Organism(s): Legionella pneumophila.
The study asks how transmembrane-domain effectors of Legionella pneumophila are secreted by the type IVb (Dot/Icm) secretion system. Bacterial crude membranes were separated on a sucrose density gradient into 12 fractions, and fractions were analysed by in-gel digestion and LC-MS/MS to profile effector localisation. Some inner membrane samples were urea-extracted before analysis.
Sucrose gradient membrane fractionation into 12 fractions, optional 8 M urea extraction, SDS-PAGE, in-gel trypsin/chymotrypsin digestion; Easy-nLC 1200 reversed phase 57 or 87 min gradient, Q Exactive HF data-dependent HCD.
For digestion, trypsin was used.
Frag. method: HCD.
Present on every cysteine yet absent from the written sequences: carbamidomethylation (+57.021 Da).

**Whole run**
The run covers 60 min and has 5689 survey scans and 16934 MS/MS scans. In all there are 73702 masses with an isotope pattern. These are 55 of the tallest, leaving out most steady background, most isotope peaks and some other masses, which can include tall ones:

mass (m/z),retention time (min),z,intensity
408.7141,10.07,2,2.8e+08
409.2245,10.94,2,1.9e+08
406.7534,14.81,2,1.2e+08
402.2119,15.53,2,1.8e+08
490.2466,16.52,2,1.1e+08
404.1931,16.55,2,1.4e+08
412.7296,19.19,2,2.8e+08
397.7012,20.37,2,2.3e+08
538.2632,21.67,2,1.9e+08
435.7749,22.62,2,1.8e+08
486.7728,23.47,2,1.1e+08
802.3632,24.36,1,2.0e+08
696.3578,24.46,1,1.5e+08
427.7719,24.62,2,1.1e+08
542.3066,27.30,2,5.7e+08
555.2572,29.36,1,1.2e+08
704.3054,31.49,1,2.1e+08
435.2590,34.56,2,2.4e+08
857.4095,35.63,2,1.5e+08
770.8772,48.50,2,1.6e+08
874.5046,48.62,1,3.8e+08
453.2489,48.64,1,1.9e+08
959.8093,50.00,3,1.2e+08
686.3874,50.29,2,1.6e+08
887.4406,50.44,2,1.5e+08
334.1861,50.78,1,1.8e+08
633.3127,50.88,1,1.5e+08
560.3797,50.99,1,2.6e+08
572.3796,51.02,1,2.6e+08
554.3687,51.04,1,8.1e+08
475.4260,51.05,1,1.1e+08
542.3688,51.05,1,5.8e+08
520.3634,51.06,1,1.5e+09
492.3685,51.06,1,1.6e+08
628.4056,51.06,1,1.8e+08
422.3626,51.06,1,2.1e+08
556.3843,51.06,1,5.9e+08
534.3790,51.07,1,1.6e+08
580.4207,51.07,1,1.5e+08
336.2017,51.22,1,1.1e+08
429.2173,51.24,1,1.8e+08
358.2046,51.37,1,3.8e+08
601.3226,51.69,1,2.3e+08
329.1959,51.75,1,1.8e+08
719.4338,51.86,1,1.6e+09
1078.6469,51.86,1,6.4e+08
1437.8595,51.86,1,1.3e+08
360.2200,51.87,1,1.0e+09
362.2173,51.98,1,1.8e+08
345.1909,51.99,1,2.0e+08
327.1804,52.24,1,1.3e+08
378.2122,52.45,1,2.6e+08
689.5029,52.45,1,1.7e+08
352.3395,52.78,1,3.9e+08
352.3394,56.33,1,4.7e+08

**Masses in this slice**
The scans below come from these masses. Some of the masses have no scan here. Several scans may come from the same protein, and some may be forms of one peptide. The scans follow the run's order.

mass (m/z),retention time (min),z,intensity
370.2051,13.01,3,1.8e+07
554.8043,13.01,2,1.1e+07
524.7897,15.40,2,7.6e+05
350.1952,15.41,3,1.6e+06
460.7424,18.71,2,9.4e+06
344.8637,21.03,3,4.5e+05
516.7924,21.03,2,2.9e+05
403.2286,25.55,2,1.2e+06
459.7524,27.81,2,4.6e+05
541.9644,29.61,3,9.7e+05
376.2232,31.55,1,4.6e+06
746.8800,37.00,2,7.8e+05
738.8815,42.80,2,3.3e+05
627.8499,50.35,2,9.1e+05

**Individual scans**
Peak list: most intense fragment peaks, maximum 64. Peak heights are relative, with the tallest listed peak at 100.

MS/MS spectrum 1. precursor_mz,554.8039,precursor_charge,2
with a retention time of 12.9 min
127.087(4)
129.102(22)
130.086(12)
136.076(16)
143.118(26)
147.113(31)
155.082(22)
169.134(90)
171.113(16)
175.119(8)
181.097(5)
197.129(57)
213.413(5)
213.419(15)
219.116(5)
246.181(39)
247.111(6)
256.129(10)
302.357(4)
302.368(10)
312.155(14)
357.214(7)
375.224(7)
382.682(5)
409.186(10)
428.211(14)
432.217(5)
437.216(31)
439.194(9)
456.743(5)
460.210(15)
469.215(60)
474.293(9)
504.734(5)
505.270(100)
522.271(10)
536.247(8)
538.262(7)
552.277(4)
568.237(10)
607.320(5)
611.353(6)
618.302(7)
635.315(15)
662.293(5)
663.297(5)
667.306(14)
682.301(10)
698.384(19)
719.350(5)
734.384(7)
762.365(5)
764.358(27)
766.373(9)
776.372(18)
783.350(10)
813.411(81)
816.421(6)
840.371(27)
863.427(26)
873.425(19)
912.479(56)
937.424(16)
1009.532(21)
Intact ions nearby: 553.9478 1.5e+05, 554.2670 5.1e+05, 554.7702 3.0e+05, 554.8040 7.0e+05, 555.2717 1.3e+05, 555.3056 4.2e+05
Match: VPVDSHVEVK
ID confidence: 99%
Other contenders: nothing close
Assignments:
127.087(4) "?"
129.102(22) "y1-H2O"
130.086(12) "y1-NH3"
136.076(16) "?"
143.118(26) "?"
147.113(31) "y1"
155.082(22) "?"
169.134(90) "a2"
171.113(16) "?"
175.119(8) "?"
181.097(5) "?"
197.129(57) "b2"
213.413(5) "?"
213.419(15) "?"
219.116(5) "?"
246.181(39) "y2"
247.111(6) "?"
256.129(10) "?"
302.357(4) "?"
302.368(10) "?"
312.155(14) "int(PVD)"
357.214(7) "y3-H2O"
375.224(7) "y3"
382.682(5) "?"
409.186(10) "?"
428.211(14) "?"
432.217(5) "b8(2+)"
437.216(31) "?"
439.194(9) "int(VDSH)"
456.743(5) "y8(2+)"
460.210(15) "?"
469.215(60) "?"
474.293(9) "y4"
504.734(5) "?"
505.270(100) "y9(2+)"
522.271(10) "?"
536.247(8) "int(PVDSH)"
538.262(7) "?"
552.277(4) "?"
568.237(10) "?"
607.320(5) "a6"
611.353(6) "y5"
618.302(7) "?"
635.315(15) "b6"
662.293(5) "?"
663.297(5) "?"
667.306(14) "?"
682.301(10) "?"
698.384(19) "y6"
719.350(5) "?"
734.384(7) "b7"
762.365(5) "?"
764.358(27) "?"
766.373(9) "?"
776.372(18) "?"
783.350(10) "?"
813.411(81) "y7"
816.421(6) "?"
840.371(27) "?"
863.427(26) "b8"
873.425(19) "?"
912.479(56) "y8"
937.424(16) "?"
1009.532(21) "y9"

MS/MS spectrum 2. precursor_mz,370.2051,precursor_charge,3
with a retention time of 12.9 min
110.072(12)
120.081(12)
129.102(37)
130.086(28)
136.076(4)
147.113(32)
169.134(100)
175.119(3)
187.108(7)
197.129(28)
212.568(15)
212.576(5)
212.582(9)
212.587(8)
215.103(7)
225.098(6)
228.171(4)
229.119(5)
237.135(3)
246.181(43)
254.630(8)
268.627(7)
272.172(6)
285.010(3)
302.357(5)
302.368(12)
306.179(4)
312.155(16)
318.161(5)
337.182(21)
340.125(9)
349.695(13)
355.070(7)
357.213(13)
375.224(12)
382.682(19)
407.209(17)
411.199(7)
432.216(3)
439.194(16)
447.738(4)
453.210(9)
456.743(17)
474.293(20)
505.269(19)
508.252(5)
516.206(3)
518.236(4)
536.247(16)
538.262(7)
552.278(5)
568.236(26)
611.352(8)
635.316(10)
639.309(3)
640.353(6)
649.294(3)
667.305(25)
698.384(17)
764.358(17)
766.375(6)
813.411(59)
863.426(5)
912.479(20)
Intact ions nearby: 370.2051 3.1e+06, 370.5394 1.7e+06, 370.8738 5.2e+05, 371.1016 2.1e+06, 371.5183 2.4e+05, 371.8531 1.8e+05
Same neutral mass as scan 1, at another charge and at about the same time. Shared peaks include scan 1's y3, y4, y5, y6, y7, y8, y8(2+) and y9(2+).
Match: VPVDSHVEVK
ID confidence: 99%
Other contenders: nothing close
Assignments:
110.072(12) "imm(H)"
120.081(12) "?"
129.102(37) "y1-H2O"
130.086(28) "y1-NH3"
136.076(4) "?"
147.113(32) "y1"
169.134(100) "a2"
175.119(3) "?"
187.108(7) "int(VD-CO)"
197.129(28) "b2"
212.568(15) "?"
212.576(5) "?"
212.582(9) "?"
212.587(8) "?"
215.103(7) "int(VD)"
225.098(6) "int(SH)"
228.171(4) "y2-H2O"
229.119(5) "int(VE)"
237.135(3) "int(HV)"
246.181(43) "y2"
254.630(8) "?"
268.627(7) "?"
272.172(6) "?"
285.010(3) "?"
302.357(5) "?"
302.368(12) "?"
306.179(4) "y5(2+)"
312.155(16) "int(PVD)"
318.161(5) "b6(2+)"
337.182(21) "y9(3+)"
340.125(9) "int(DSH)"
349.695(13) "y6(2+)"
355.070(7) "?"
357.213(13) "y3-H2O"
375.224(12) "y3"
382.682(19) "?"
407.209(17) "y7(2+)"
411.199(7) "?"
432.216(3) "b8(2+)"
439.194(16) "int(VDSH)"
447.738(4) "y8-H2O(2+)"
453.210(9) "int(SHVE)"
456.743(17) "y8(2+)"
474.293(20) "y4"
505.269(19) "y9(2+)"
508.252(5) "?"
516.206(3) "?"
518.236(4) "?"
536.247(16) "int(PVDSH)"
538.262(7) "?"
552.278(5) "?"
568.236(26) "?"
611.352(8) "y5"
635.316(10) "b6"
639.309(3) "?"
640.353(6) "?"
649.294(3) "?"
667.305(25) "?"
698.384(17) "y6"
764.358(17) "?"
766.375(6) "?"
813.411(59) "y7"
863.426(5) "b8"
912.479(20) "y8"

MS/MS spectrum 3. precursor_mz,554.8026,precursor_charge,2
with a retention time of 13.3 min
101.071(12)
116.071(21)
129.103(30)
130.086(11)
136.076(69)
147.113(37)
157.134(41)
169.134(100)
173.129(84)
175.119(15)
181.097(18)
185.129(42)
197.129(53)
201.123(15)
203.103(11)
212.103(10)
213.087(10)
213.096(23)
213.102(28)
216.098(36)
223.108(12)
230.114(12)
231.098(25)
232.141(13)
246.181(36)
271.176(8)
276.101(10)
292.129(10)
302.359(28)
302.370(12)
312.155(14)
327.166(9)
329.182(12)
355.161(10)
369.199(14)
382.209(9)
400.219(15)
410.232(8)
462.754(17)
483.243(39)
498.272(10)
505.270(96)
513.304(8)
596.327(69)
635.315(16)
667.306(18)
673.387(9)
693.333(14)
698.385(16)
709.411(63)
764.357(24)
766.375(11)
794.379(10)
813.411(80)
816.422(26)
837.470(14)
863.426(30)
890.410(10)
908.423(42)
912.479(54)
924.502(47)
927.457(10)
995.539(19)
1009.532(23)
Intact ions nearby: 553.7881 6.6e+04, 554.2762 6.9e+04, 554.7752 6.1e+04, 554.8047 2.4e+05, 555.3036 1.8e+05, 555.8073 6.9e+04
Same precursor as scan 1 and at about the same time. The peaks in common include scan 1's b8, y1, y2, y6, y7, y8, y9 and y9(2+).
Match: VPVDSHVEVK
ID confidence: 99%
Other contenders: nothing close
Assignments:
101.071(12) "?"
116.071(21) "?"
129.103(30) "y1-H2O"
130.086(11) "y1-NH3"
136.076(69) "?"
147.113(37) "y1"
157.134(41) "?"
169.134(100) "a2"
173.129(84) "?"
175.119(15) "?"
181.097(18) "?"
185.129(42) "?"
197.129(53) "b2"
201.123(15) "?"
203.103(11) "?"
212.103(10) "?"
213.087(10) "?"
213.096(23) "?"
213.102(28) "?"
216.098(36) "?"
223.108(12) "?"
230.114(12) "?"
231.098(25) "?"
232.141(13) "?"
246.181(36) "y2"
271.176(8) "?"
276.101(10) "?"
292.129(10) "?"
302.359(28) "?"
302.370(12) "?"
312.155(14) "int(PVD)"
327.166(9) "?"
329.182(12) "?"
355.161(10) "?"
369.199(14) "?"
382.209(9) "?"
400.219(15) "?"
410.232(8) "?"
462.754(17) "?"
483.243(39) "?"
498.272(10) "?"
505.270(96) "y9(2+)"
513.304(8) "?"
596.327(69) "?"
635.315(16) "b6"
667.306(18) "?"
673.387(9) "?"
693.333(14) "?"
698.385(16) "y6"
709.411(63) "?"
764.357(24) "?"
766.375(11) "?"
794.379(10) "?"
813.411(80) "y7"
816.422(26) "?"
837.470(14) "?"
863.426(30) "b8"
890.410(10) "?"
908.423(42) "?"
912.479(54) "y8"
924.502(47) "?"
927.457(10) "?"
995.539(19) "?"
1009.532(23) "y9"
Looks chimeric with: IASQIINHGR/2 at m/z 554.81, with y1 = 175.119 | b2 = 185.129 | y2 = 232.141 | y3 = 369.199 | b4 = 400.219 | y4 = 483.243 | b5 = 513.304 | y5 = 596.327 | y6 = 709.411 | y7 = 837.470 | y8 = 924.502 | y9 = 995.539

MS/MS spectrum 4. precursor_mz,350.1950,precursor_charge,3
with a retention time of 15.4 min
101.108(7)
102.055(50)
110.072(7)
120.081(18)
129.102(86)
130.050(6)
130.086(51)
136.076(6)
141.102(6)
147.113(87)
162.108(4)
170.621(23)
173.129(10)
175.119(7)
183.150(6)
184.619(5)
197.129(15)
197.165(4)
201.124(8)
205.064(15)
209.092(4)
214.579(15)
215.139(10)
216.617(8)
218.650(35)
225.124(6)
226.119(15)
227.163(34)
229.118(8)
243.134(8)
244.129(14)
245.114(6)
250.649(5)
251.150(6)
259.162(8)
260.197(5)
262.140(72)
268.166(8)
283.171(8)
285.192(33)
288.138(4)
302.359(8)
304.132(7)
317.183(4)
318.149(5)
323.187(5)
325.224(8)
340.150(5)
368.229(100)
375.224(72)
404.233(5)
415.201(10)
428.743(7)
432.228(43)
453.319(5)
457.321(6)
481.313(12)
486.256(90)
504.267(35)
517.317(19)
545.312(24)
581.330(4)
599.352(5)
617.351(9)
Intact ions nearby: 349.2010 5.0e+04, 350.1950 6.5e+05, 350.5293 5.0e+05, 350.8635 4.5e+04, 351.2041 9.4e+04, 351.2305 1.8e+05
Match: KVGM(+15.99)IELDK
ID confidence: 99%
Other contenders: nothing close
Assignments:
101.108(7) "a1"
102.055(50) "imm(E)"
110.072(7) "?"
120.081(18) "?"
129.102(86) "y1-H2O"
130.050(6) "?"
130.086(51) "y1-NH3"
136.076(6) "?"
141.102(6) "?"
147.113(87) "y1"
162.108(4) "?"
170.621(23) "?"
173.129(10) "?"
175.119(7) "?"
183.150(6) "?"
184.619(5) "?"
197.129(15) "?"
197.165(4) "?"
201.124(8) "int(LD-CO)"
205.064(15) "int(GM(+15.99))"
209.092(4) "?"
214.579(15) "?"
215.139(10) "int(IE-CO)"
216.617(8) "b4(2+)"
218.650(35) "?"
225.124(6) "int(IE-H2O)"
226.119(15) "?"
227.163(34) "?"
229.118(8) "int(LD)"
243.134(8) "int(IE)"
244.129(14) "y2-H2O"
245.114(6) "y2-NH3"
250.649(5) "?"
251.150(6) "?"
259.162(8) "?"
260.197(5) "?"
262.140(72) "y2"
268.166(8) "b3-NH3"
283.171(8) "?"
285.192(33) "b3"
288.138(4) "?"
302.359(8) "?"
304.132(7) "int(VGM(+15.99))"
317.183(4) "?"
318.149(5) "int(GM(+15.99)I)"
323.187(5) "?"
325.224(8) "?"
340.150(5) "?"
368.229(100) "b4-CH4SO"
375.224(72) "y3"
404.233(5) "a4"
415.201(10) "b4-NH3"
428.743(7) "?"
432.228(43) "b4"
453.319(5) "?"
457.321(6) "?"
481.313(12) "b5-CH4SO"
486.256(90) "y4-H2O"
504.267(35) "y4"
517.317(19) "a5"
545.312(24) "b5"
581.330(4) "?"
599.352(5) "?"
617.351(9) "y5"

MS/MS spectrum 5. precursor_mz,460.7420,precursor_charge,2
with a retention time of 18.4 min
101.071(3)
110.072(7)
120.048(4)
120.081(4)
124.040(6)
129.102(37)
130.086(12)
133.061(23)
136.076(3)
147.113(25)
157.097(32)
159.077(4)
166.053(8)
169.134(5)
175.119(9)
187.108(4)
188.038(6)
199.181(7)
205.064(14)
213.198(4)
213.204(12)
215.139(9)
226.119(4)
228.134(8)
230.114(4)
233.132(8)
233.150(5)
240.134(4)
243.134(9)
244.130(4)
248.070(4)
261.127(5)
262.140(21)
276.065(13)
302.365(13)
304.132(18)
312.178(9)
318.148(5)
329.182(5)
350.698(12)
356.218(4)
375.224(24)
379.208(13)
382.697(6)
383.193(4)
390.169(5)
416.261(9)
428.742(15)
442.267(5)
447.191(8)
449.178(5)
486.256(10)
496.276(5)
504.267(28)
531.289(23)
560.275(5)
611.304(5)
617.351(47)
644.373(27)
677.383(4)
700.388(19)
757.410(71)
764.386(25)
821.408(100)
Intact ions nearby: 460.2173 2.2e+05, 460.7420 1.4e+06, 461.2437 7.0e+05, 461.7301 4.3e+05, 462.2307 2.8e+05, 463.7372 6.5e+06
Against scan 4, this peptide measures about 128.09 Da lighter. Shared peaks include that scan's y1, y2, y3, y4 and y5. Moved by the same mass: scan 4's b3 to 157.097 (b2 here), b4 to 304.132 (b3 here).
Match: VGM(+15.99)IELDK
ID confidence: 99%
Other contenders: nothing close
Assignments:
101.071(3) "?"
110.072(7) "?"
120.048(4) "?"
120.081(4) "?"
124.040(6) "?"
129.102(37) "a2"
130.086(12) "y1-NH3"
133.061(23) "?"
136.076(3) "?"
147.113(25) "y1"
157.097(32) "b2"
159.077(4) "?"
166.053(8) "?"
169.134(5) "?"
175.119(9) "?"
187.108(4) "?"
188.038(6) "?"
199.181(7) "?"
205.064(14) "int(GM(+15.99))"
213.198(4) "?"
213.204(12) "?"
215.139(9) "int(IE-CO)"
226.119(4) "?"
228.134(8) "?"
230.114(4) "?"
233.132(8) "int(M(+15.99)I-CO)"
233.150(5) "?"
240.134(4) "b3-CH4SO"
243.134(9) "int(IE)"
244.130(4) "y2-H2O"
248.070(4) "?"
261.127(5) "int(M(+15.99)I)"
262.140(21) "y2"
276.065(13) "?"
302.365(13) "?"
304.132(18) "b3"
312.178(9) "?"
318.148(5) "int(GM(+15.99)I)"
329.182(5) "?"
350.698(12) "y6-CH4SO(2+)"
356.218(4) "int(IEL)"
375.224(24) "y3"
379.208(13) "?"
382.697(6) "y6(2+)"
383.193(4) "?"
390.169(5) "int(M(+15.99)IE)"
416.261(9) "?"
428.742(15) "prec-CH4SO(2+)"
442.267(5) "?"
447.191(8) "int(GM(+15.99)IE)"
449.178(5) "?"
486.256(10) "y4-H2O"
496.276(5) "?"
504.267(28) "y4"
531.289(23) "?"
560.275(5) "?"
611.304(5) "?"
617.351(47) "y5"
644.373(27) "?"
677.383(4) "?"
700.388(19) "y6-CH4SO"
757.410(71) "y7-CH4SO"
764.386(25) "y6"
821.408(100) "y7"

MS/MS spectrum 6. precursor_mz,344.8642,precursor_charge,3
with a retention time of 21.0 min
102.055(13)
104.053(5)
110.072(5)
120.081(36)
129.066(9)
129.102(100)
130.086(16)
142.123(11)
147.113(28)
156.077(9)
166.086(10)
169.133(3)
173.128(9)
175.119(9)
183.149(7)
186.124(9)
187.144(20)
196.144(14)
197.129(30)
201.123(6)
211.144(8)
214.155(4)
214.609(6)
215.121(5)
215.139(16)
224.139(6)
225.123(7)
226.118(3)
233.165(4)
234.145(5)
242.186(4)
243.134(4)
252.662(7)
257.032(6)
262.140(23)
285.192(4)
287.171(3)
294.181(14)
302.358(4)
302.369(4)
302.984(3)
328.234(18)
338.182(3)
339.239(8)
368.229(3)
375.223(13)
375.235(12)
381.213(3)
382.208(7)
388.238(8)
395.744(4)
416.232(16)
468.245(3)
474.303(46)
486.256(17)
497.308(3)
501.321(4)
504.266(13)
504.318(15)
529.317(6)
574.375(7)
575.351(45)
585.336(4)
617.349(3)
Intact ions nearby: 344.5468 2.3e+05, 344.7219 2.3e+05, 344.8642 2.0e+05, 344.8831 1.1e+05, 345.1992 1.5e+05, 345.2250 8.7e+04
Against scan 4, the neutral mass is about 15.99 Da lighter. The peaks in common include scan 4's b3, y1, y2, y3, y4 and y5. Shifted by that mass: scan 4's b4 to 416.232, b5 to 529.317.
Match: KVGMIELDK
ID confidence: 99%
Other contenders: nothing close
Assignments:
102.055(13) "imm(E)"
104.053(5) "imm(M)"
110.072(5) "?"
120.081(36) "?"
129.066(9) "?"
129.102(100) "y1-H2O"
130.086(16) "y1-NH3"
142.123(11) "?"
147.113(28) "y1"
156.077(9) "?"
166.086(10) "?"
169.133(3) "?"
173.128(9) "?"
175.119(9) "?"
183.149(7) "?"
186.124(9) "?"
187.144(20) "?"
196.144(14) "?"
197.129(30) "?"
201.123(6) "?"
211.144(8) "b2-NH3"
214.155(4) "?"
214.609(6) "?"
215.121(5) "?"
215.139(16) "?"
224.139(6) "?"
225.123(7) "?"
226.118(3) "?"
233.165(4) "?"
234.145(5) "?"
242.186(4) "?"
243.134(4) "?"
252.662(7) "?"
257.032(6) "?"
262.140(23) "y2"
285.192(4) "b3"
287.171(3) "?"
294.181(14) "?"
302.358(4) "?"
302.369(4) "?"
302.984(3) "?"
328.234(18) "?"
338.182(3) "?"
339.239(8) "?"
368.229(3) "?"
375.223(13) "y3"
375.235(12) "?"
381.213(3) "?"
382.208(7) "?"
388.238(8) "a4"
395.744(4) "?"
416.232(16) "b4"
468.245(3) "?"
474.303(46) "?"
486.256(17) "y4-H2O"
497.308(3) "?"
501.321(4) "a5"
504.266(13) "y4"
504.318(15) "?"
529.317(6) "b5"
574.375(7) "?"
575.351(45) "?"
585.336(4) "?"
617.349(3) "y5"

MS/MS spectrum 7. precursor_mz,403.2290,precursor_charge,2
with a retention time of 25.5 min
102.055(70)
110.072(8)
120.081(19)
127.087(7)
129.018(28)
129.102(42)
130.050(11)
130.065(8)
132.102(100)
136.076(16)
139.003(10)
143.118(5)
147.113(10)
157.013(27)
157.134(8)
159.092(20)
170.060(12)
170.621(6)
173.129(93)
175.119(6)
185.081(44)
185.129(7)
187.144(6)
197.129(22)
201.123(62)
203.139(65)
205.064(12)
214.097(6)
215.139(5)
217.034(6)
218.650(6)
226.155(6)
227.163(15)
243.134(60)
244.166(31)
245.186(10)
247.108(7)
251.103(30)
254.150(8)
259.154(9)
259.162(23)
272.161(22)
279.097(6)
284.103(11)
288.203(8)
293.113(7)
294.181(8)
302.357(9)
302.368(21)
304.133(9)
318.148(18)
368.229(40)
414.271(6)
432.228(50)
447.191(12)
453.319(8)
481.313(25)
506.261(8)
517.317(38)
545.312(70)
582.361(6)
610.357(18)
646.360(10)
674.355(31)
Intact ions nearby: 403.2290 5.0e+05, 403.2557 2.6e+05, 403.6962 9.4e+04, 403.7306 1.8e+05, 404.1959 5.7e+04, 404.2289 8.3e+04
Against scan 4, the neutral mass is about 243.12 Da lighter. Shared peaks include that scan's b4 and b5. Shifted by that mass: scan 4's y3 to 132.102 (y1 here).
Match: KVGM(+15.99)IEL
ID confidence: 90%
Other contenders: nothing close
Assignments:
102.055(70) "imm(E)"
110.072(8) "?"
120.081(19) "?"
127.087(7) "?"
129.018(28) "?"
129.102(42) "?"
130.050(11) "?"
130.065(8) "?"
132.102(100) "y1"
136.076(16) "?"
139.003(10) "?"
143.118(5) "?"
147.113(10) "?"
157.013(27) "?"
157.134(8) "?"
159.092(20) "?"
170.060(12) "?"
170.621(6) "?"
173.129(93) "?"
175.119(6) "?"
185.081(44) "?"
185.129(7) "?"
187.144(6) "?"
197.129(22) "?"
201.123(62) "?"
203.139(65) "?"
205.064(12) "?"
214.097(6) "?"
215.139(5) "?"
217.034(6) "?"
218.650(6) "?"
226.155(6) "?"
227.163(15) "?"
243.134(60) "y2-H2O"
244.166(31) "?"
245.186(10) "?"
247.108(7) "?"
251.103(30) "?"
254.150(8) "?"
259.154(9) "?"
259.162(23) "?"
272.161(22) "?"
279.097(6) "?"
284.103(11) "?"
288.203(8) "?"
293.113(7) "?"
294.181(8) "?"
302.357(9) "?"
302.368(21) "?"
304.133(9) "int(VGM(+15.99))"
318.148(18) "int(GM(+15.99)I)"
368.229(40) "b4-CH4SO"
414.271(6) "?"
432.228(50) "b4"
447.191(12) "int(GM(+15.99)IE)"
453.319(8) "?"
481.313(25) "b5-CH4SO"
506.261(8) "?"
517.317(38) "a5"
545.312(70) "b5"
582.361(6) "?"
610.357(18) "b6-CH4SO"
646.360(10) "a6"
674.355(31) "b6"

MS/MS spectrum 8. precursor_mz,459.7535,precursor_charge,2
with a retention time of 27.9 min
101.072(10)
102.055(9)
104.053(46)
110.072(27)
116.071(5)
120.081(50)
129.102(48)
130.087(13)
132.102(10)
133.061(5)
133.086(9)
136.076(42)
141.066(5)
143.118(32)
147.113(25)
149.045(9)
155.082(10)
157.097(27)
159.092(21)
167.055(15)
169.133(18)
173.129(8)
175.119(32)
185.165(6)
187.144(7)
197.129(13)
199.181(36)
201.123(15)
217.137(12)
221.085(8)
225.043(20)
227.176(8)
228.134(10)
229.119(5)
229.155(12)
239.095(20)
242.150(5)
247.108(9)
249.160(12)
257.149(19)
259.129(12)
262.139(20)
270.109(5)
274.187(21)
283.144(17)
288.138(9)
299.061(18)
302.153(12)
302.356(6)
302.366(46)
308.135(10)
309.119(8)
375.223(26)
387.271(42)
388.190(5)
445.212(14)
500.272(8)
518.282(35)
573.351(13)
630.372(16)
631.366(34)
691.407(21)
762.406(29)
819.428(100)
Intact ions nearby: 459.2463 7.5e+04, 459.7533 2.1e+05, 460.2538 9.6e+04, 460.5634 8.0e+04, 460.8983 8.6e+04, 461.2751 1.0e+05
Relative to scan 5, this peptide measures about 1.98 Da lighter. Shared peaks include scan 5's b2, y1, y2 and y3. Moved by the same mass: scan 5's y6 to 762.406, y7 to 819.428.
Match: VGMIE(+14.02)LDK
ID confidence: 90%
Other contenders: nothing close
Assignments:
101.072(10) "?"
102.055(9) "?"
104.053(46) "imm(M)"
110.072(27) "?"
116.071(5) "?"
120.081(50) "?"
129.102(48) "a2"
130.087(13) "y1-NH3"
132.102(10) "?"
133.061(5) "?"
133.086(9) "?"
136.076(42) "?"
141.066(5) "?"
143.118(32) "?"
147.113(25) "y1"
149.045(9) "?"
155.082(10) "?"
157.097(27) "b2"
159.092(21) "?"
167.055(15) "?"
169.133(18) "?"
173.129(8) "?"
175.119(32) "?"
185.165(6) "?"
187.144(7) "?"
197.129(13) "?"
199.181(36) "?"
201.123(15) "?"
217.137(12) "?"
221.085(8) "?"
225.043(20) "?"
227.176(8) "?"
228.134(10) "?"
229.119(5) "?"
229.155(12) "?"
239.095(20) "?"
242.150(5) "?"
247.108(9) "?"
249.160(12) "?"
257.149(19) "?"
259.129(12) "?"
262.139(20) "y2"
270.109(5) "?"
274.187(21) "?"
283.144(17) "?"
288.138(9) "b3"
299.061(18) "?"
302.153(12) "int(GMI)"
302.356(6) "?"
302.366(46) "?"
308.135(10) "?"
309.119(8) "?"
375.223(26) "y3"
387.271(42) "?"
388.190(5) "int(MIE(+14.02))"
445.212(14) "int(GMIE(+14.02))"
500.272(8) "y4-H2O"
518.282(35) "y4"
573.351(13) "?"
630.372(16) "?"
631.366(34) "y5"
691.407(21) "?"
762.406(29) "y6"
819.428(100) "y7"

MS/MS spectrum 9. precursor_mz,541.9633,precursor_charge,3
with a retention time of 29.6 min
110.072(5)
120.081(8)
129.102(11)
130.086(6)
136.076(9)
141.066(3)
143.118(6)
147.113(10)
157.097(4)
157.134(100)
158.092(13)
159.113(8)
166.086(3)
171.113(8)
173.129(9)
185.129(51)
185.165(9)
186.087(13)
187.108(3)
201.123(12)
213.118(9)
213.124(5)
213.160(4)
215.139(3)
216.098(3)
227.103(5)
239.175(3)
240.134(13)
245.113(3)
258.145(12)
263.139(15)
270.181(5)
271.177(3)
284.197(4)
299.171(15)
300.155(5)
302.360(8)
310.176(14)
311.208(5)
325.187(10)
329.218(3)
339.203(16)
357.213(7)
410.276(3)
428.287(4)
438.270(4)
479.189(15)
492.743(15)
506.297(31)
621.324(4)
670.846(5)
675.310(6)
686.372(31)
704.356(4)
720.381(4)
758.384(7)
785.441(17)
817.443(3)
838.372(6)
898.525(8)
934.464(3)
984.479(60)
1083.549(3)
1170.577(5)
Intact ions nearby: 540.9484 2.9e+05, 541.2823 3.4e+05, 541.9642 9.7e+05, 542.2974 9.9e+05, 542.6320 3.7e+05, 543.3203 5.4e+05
Match: AIVGLSVPEHDPVYK
ID confidence: 99%
Other contenders: nothing close
Assignments:
110.072(5) "imm(H)"
120.081(8) "?"
129.102(11) "y1-H2O"
130.086(6) "y1-NH3"
136.076(9) "imm(Y)"
141.066(3) "?"
143.118(6) "int(GL-CO)"
147.113(10) "y1"
157.097(4) "int(VG)"
157.134(100) "a2"
158.092(13) "?"
159.113(8) "int(SV-CO)"
166.086(3) "?"
171.113(8) "int(GL)"
173.129(9) "int(LS-CO)"
185.129(51) "b2"
185.165(9) "int(IV-CO)"
186.087(13) "?"
187.108(3) "int(SV)"
201.123(12) "int(LS)"
213.118(9) "?"
213.124(5) "?"
213.160(4) "int(IV)"
215.139(3) "?"
216.098(3) "?"
227.103(5) "int(PE)"
239.175(3) "?"
240.134(13) "int(GLS-H2O)"
245.113(3) "?"
258.145(12) "int(GLS)"
263.139(15) "int(VY)"
270.181(5) "int(IVG)"
271.177(3) "?"
284.197(4) "b3"
299.171(15) "?"
300.155(5) "?"
302.360(8) "?"
310.176(14) "y2"
311.208(5) "?"
325.187(10) "?"
329.218(3) "?"
339.203(16) "?"
357.213(7) "int(VGLS)"
410.276(3) "?"
428.287(4) "?"
438.270(4) "?"
479.189(15) "int(PEHD)"
492.743(15) "y8(2+)"
506.297(31) "y4"
621.324(4) "y5"
670.846(5) "y12(2+)"
675.310(6) "int(PEHDPV)"
686.372(31) "?"
704.356(4) "?"
720.381(4) "y13(2+)"
758.384(7) "y6"
785.441(17) "?"
817.443(3) "?"
838.372(6) "?"
898.525(8) "?"
934.464(3) "?"
984.479(60) "y8"
1083.549(3) "y9"
1170.577(5) "y10"

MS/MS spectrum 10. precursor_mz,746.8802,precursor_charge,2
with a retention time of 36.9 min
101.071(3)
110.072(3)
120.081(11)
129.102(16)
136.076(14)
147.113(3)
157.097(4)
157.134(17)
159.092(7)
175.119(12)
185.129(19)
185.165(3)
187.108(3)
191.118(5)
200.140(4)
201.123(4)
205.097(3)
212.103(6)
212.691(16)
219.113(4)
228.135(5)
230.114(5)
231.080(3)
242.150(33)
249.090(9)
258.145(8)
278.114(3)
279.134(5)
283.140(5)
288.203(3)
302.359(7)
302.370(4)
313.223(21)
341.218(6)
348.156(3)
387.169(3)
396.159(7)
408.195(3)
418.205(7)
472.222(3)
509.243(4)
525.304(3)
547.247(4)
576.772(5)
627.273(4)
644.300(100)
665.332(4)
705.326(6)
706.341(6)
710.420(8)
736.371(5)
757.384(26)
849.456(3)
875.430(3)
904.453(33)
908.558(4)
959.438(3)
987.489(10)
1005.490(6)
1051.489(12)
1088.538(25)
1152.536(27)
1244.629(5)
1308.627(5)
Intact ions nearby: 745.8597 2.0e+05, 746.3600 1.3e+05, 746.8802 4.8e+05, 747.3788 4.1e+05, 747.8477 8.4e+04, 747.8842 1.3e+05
Match: ALGVTM(+15.99)FLPEQDR
ID confidence: 99%
Other contenders: nothing close
Assignments:
101.071(3) "imm(Q)"
110.072(3) "?"
120.081(11) "imm(F)"
129.102(16) "int(GV-CO)"
136.076(14) "?"
147.113(3) "?"
157.097(4) "int(GV)"
157.134(17) "a2"
159.092(7) "?"
175.119(12) "y1"
185.129(19) "b2"
185.165(3) "?"
187.108(3) "?"
191.118(5) "?"
200.140(4) "?"
201.123(4) "int(VT)"
205.097(3) "?"
212.103(6) "?"
212.691(16) "?"
219.113(4) "?"
228.135(5) "?"
230.114(5) "?"
231.080(3) "int(TM(+15.99)-H2O)"
242.150(33) "b3"
249.090(9) "int(TM(+15.99))"
258.145(8) "int(GVT)"
278.114(3) "?"
279.134(5) "?"
283.140(5) "?"
288.203(3) "?"
302.359(7) "?"
302.370(4) "?"
313.223(21) "a4"
341.218(6) "b4"
348.156(3) "int(VTM(+15.99))"
387.169(3) "?"
396.159(7) "int(TM(+15.99)F)"
408.195(3) "int(M(+15.99)FL)"
418.205(7) "y3"
472.222(3) "?"
509.243(4) "int(TM(+15.99)FL)"
525.304(3) "b6-CH4SO"
547.247(4) "y4"
576.772(5) "y9(2+)"
627.273(4) "y5-NH3"
644.300(100) "y5"
665.332(4) "?"
705.326(6) "?"
706.341(6) "?"
710.420(8) "?"
736.371(5) "b7"
757.384(26) "y6"
849.456(3) "b8"
875.430(3) "?"
904.453(33) "y7"
908.558(4) "?"
959.438(3) "?"
987.489(10) "y8-CH4SO"
1005.490(6) "?"
1051.489(12) "y8"
1088.538(25) "y9-CH4SO"
1152.536(27) "y9"
1244.629(5) "y11-CH4SO"
1308.627(5) "y11"

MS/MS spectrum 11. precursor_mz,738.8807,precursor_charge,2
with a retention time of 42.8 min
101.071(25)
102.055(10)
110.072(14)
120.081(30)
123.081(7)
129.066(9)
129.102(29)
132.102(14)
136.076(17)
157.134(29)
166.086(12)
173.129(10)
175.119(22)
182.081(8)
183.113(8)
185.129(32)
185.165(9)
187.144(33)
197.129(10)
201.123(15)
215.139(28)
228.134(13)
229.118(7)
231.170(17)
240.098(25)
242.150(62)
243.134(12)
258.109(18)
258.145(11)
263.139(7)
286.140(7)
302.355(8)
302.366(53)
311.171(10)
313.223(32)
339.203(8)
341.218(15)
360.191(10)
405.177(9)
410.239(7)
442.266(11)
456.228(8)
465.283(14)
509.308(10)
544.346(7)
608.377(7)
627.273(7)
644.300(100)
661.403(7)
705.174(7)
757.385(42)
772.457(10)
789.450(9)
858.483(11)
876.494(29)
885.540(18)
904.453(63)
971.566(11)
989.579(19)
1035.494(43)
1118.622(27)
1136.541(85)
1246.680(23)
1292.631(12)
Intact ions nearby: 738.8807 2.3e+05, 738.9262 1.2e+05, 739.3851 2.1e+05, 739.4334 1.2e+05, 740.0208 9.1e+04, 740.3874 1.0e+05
Relative to scan 10, this peptide measures about 16.00 Da lighter. Shared peaks include that scan's b2, b3, b4, y1, y5, y6 and y7. Moved by the same mass: scan 10's y8 to 1035.494, y9 to 1136.541, y11 to 1292.631.
Match: ALGVTMFLPEQDR
ID confidence: 99%
Other contenders: nothing close
Assignments:
101.071(25) "imm(Q)"
102.055(10) "imm(E)"
110.072(14) "?"
120.081(30) "imm(F)"
123.081(7) "?"
129.066(9) "?"
129.102(29) "?"
132.102(14) "?"
136.076(17) "?"
157.134(29) "a2"
166.086(12) "?"
173.129(10) "int(VT-CO)"
175.119(22) "y1"
182.081(8) "?"
183.113(8) "int(VT-H2O)"
185.129(32) "b2"
185.165(9) "?"
187.144(33) "?"
197.129(10) "?"
201.123(15) "int(VT)"
215.139(28) "?"
228.134(13) "?"
229.118(7) "?"
231.170(17) "?"
240.098(25) "int(EQ-H2O)"
242.150(62) "b3"
243.134(12) "?"
258.109(18) "int(EQ)"
258.145(11) "int(GVT)"
263.139(7) "?"
286.140(7) "?"
302.355(8) "?"
302.366(53) "?"
311.171(10) "?"
313.223(32) "a4"
339.203(8) "?"
341.218(15) "b4"
360.191(10) "?"
405.177(9) "?"
410.239(7) "?"
442.266(11) "b5"
456.228(8) "?"
465.283(14) "?"
509.308(10) "?"
544.346(7) "?"
608.377(7) "?"
627.273(7) "y5-NH3"
644.300(100) "y5"
661.403(7) "?"
705.174(7) "?"
757.385(42) "y6"
772.457(10) "?"
789.450(9) "?"
858.483(11) "?"
876.494(29) "?"
885.540(18) "?"
904.453(63) "y7"
971.566(11) "?"
989.579(19) "?"
1035.494(43) "y8"
1118.622(27) "?"
1136.541(85) "y9"
1246.680(23) "?"
1292.631(12) "y11"

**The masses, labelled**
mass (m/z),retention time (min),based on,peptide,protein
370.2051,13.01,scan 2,VPVDSHVEVK,ftsH
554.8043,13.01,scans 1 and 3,VPVDSHVEVK,ftsH
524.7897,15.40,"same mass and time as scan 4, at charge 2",KVGM(+15.99)IELDK,ftsH
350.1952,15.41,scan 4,KVGM(+15.99)IELDK,ftsH
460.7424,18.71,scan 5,VGM(+15.99)IELDK,ftsH
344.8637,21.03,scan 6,KVGMIELDK,ftsH
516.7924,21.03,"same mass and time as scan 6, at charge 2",KVGMIELDK,ftsH
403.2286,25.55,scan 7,KVGM(+15.99)IEL,ftsH
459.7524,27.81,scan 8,VGMIE(+14.02)LDK,ftsH
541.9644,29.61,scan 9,AIVGLSVPEHDPVYK,ftsH
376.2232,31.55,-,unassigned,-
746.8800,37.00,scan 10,ALGVTM(+15.99)FLPEQDR,ftsH
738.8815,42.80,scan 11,ALGVTMFLPEQDR,ftsH
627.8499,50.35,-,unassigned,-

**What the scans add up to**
- Scans 1, 2, 3, 4, 5, 6, 7, 8, 9, 10 and 11: 6 peptides of ATP-dependent zinc metalloprotease FtsH (ftsH, A0AAN5T7W4). These scans cover residues 342-351, 383-391, 423-437 and 446-458 of its 639 residues.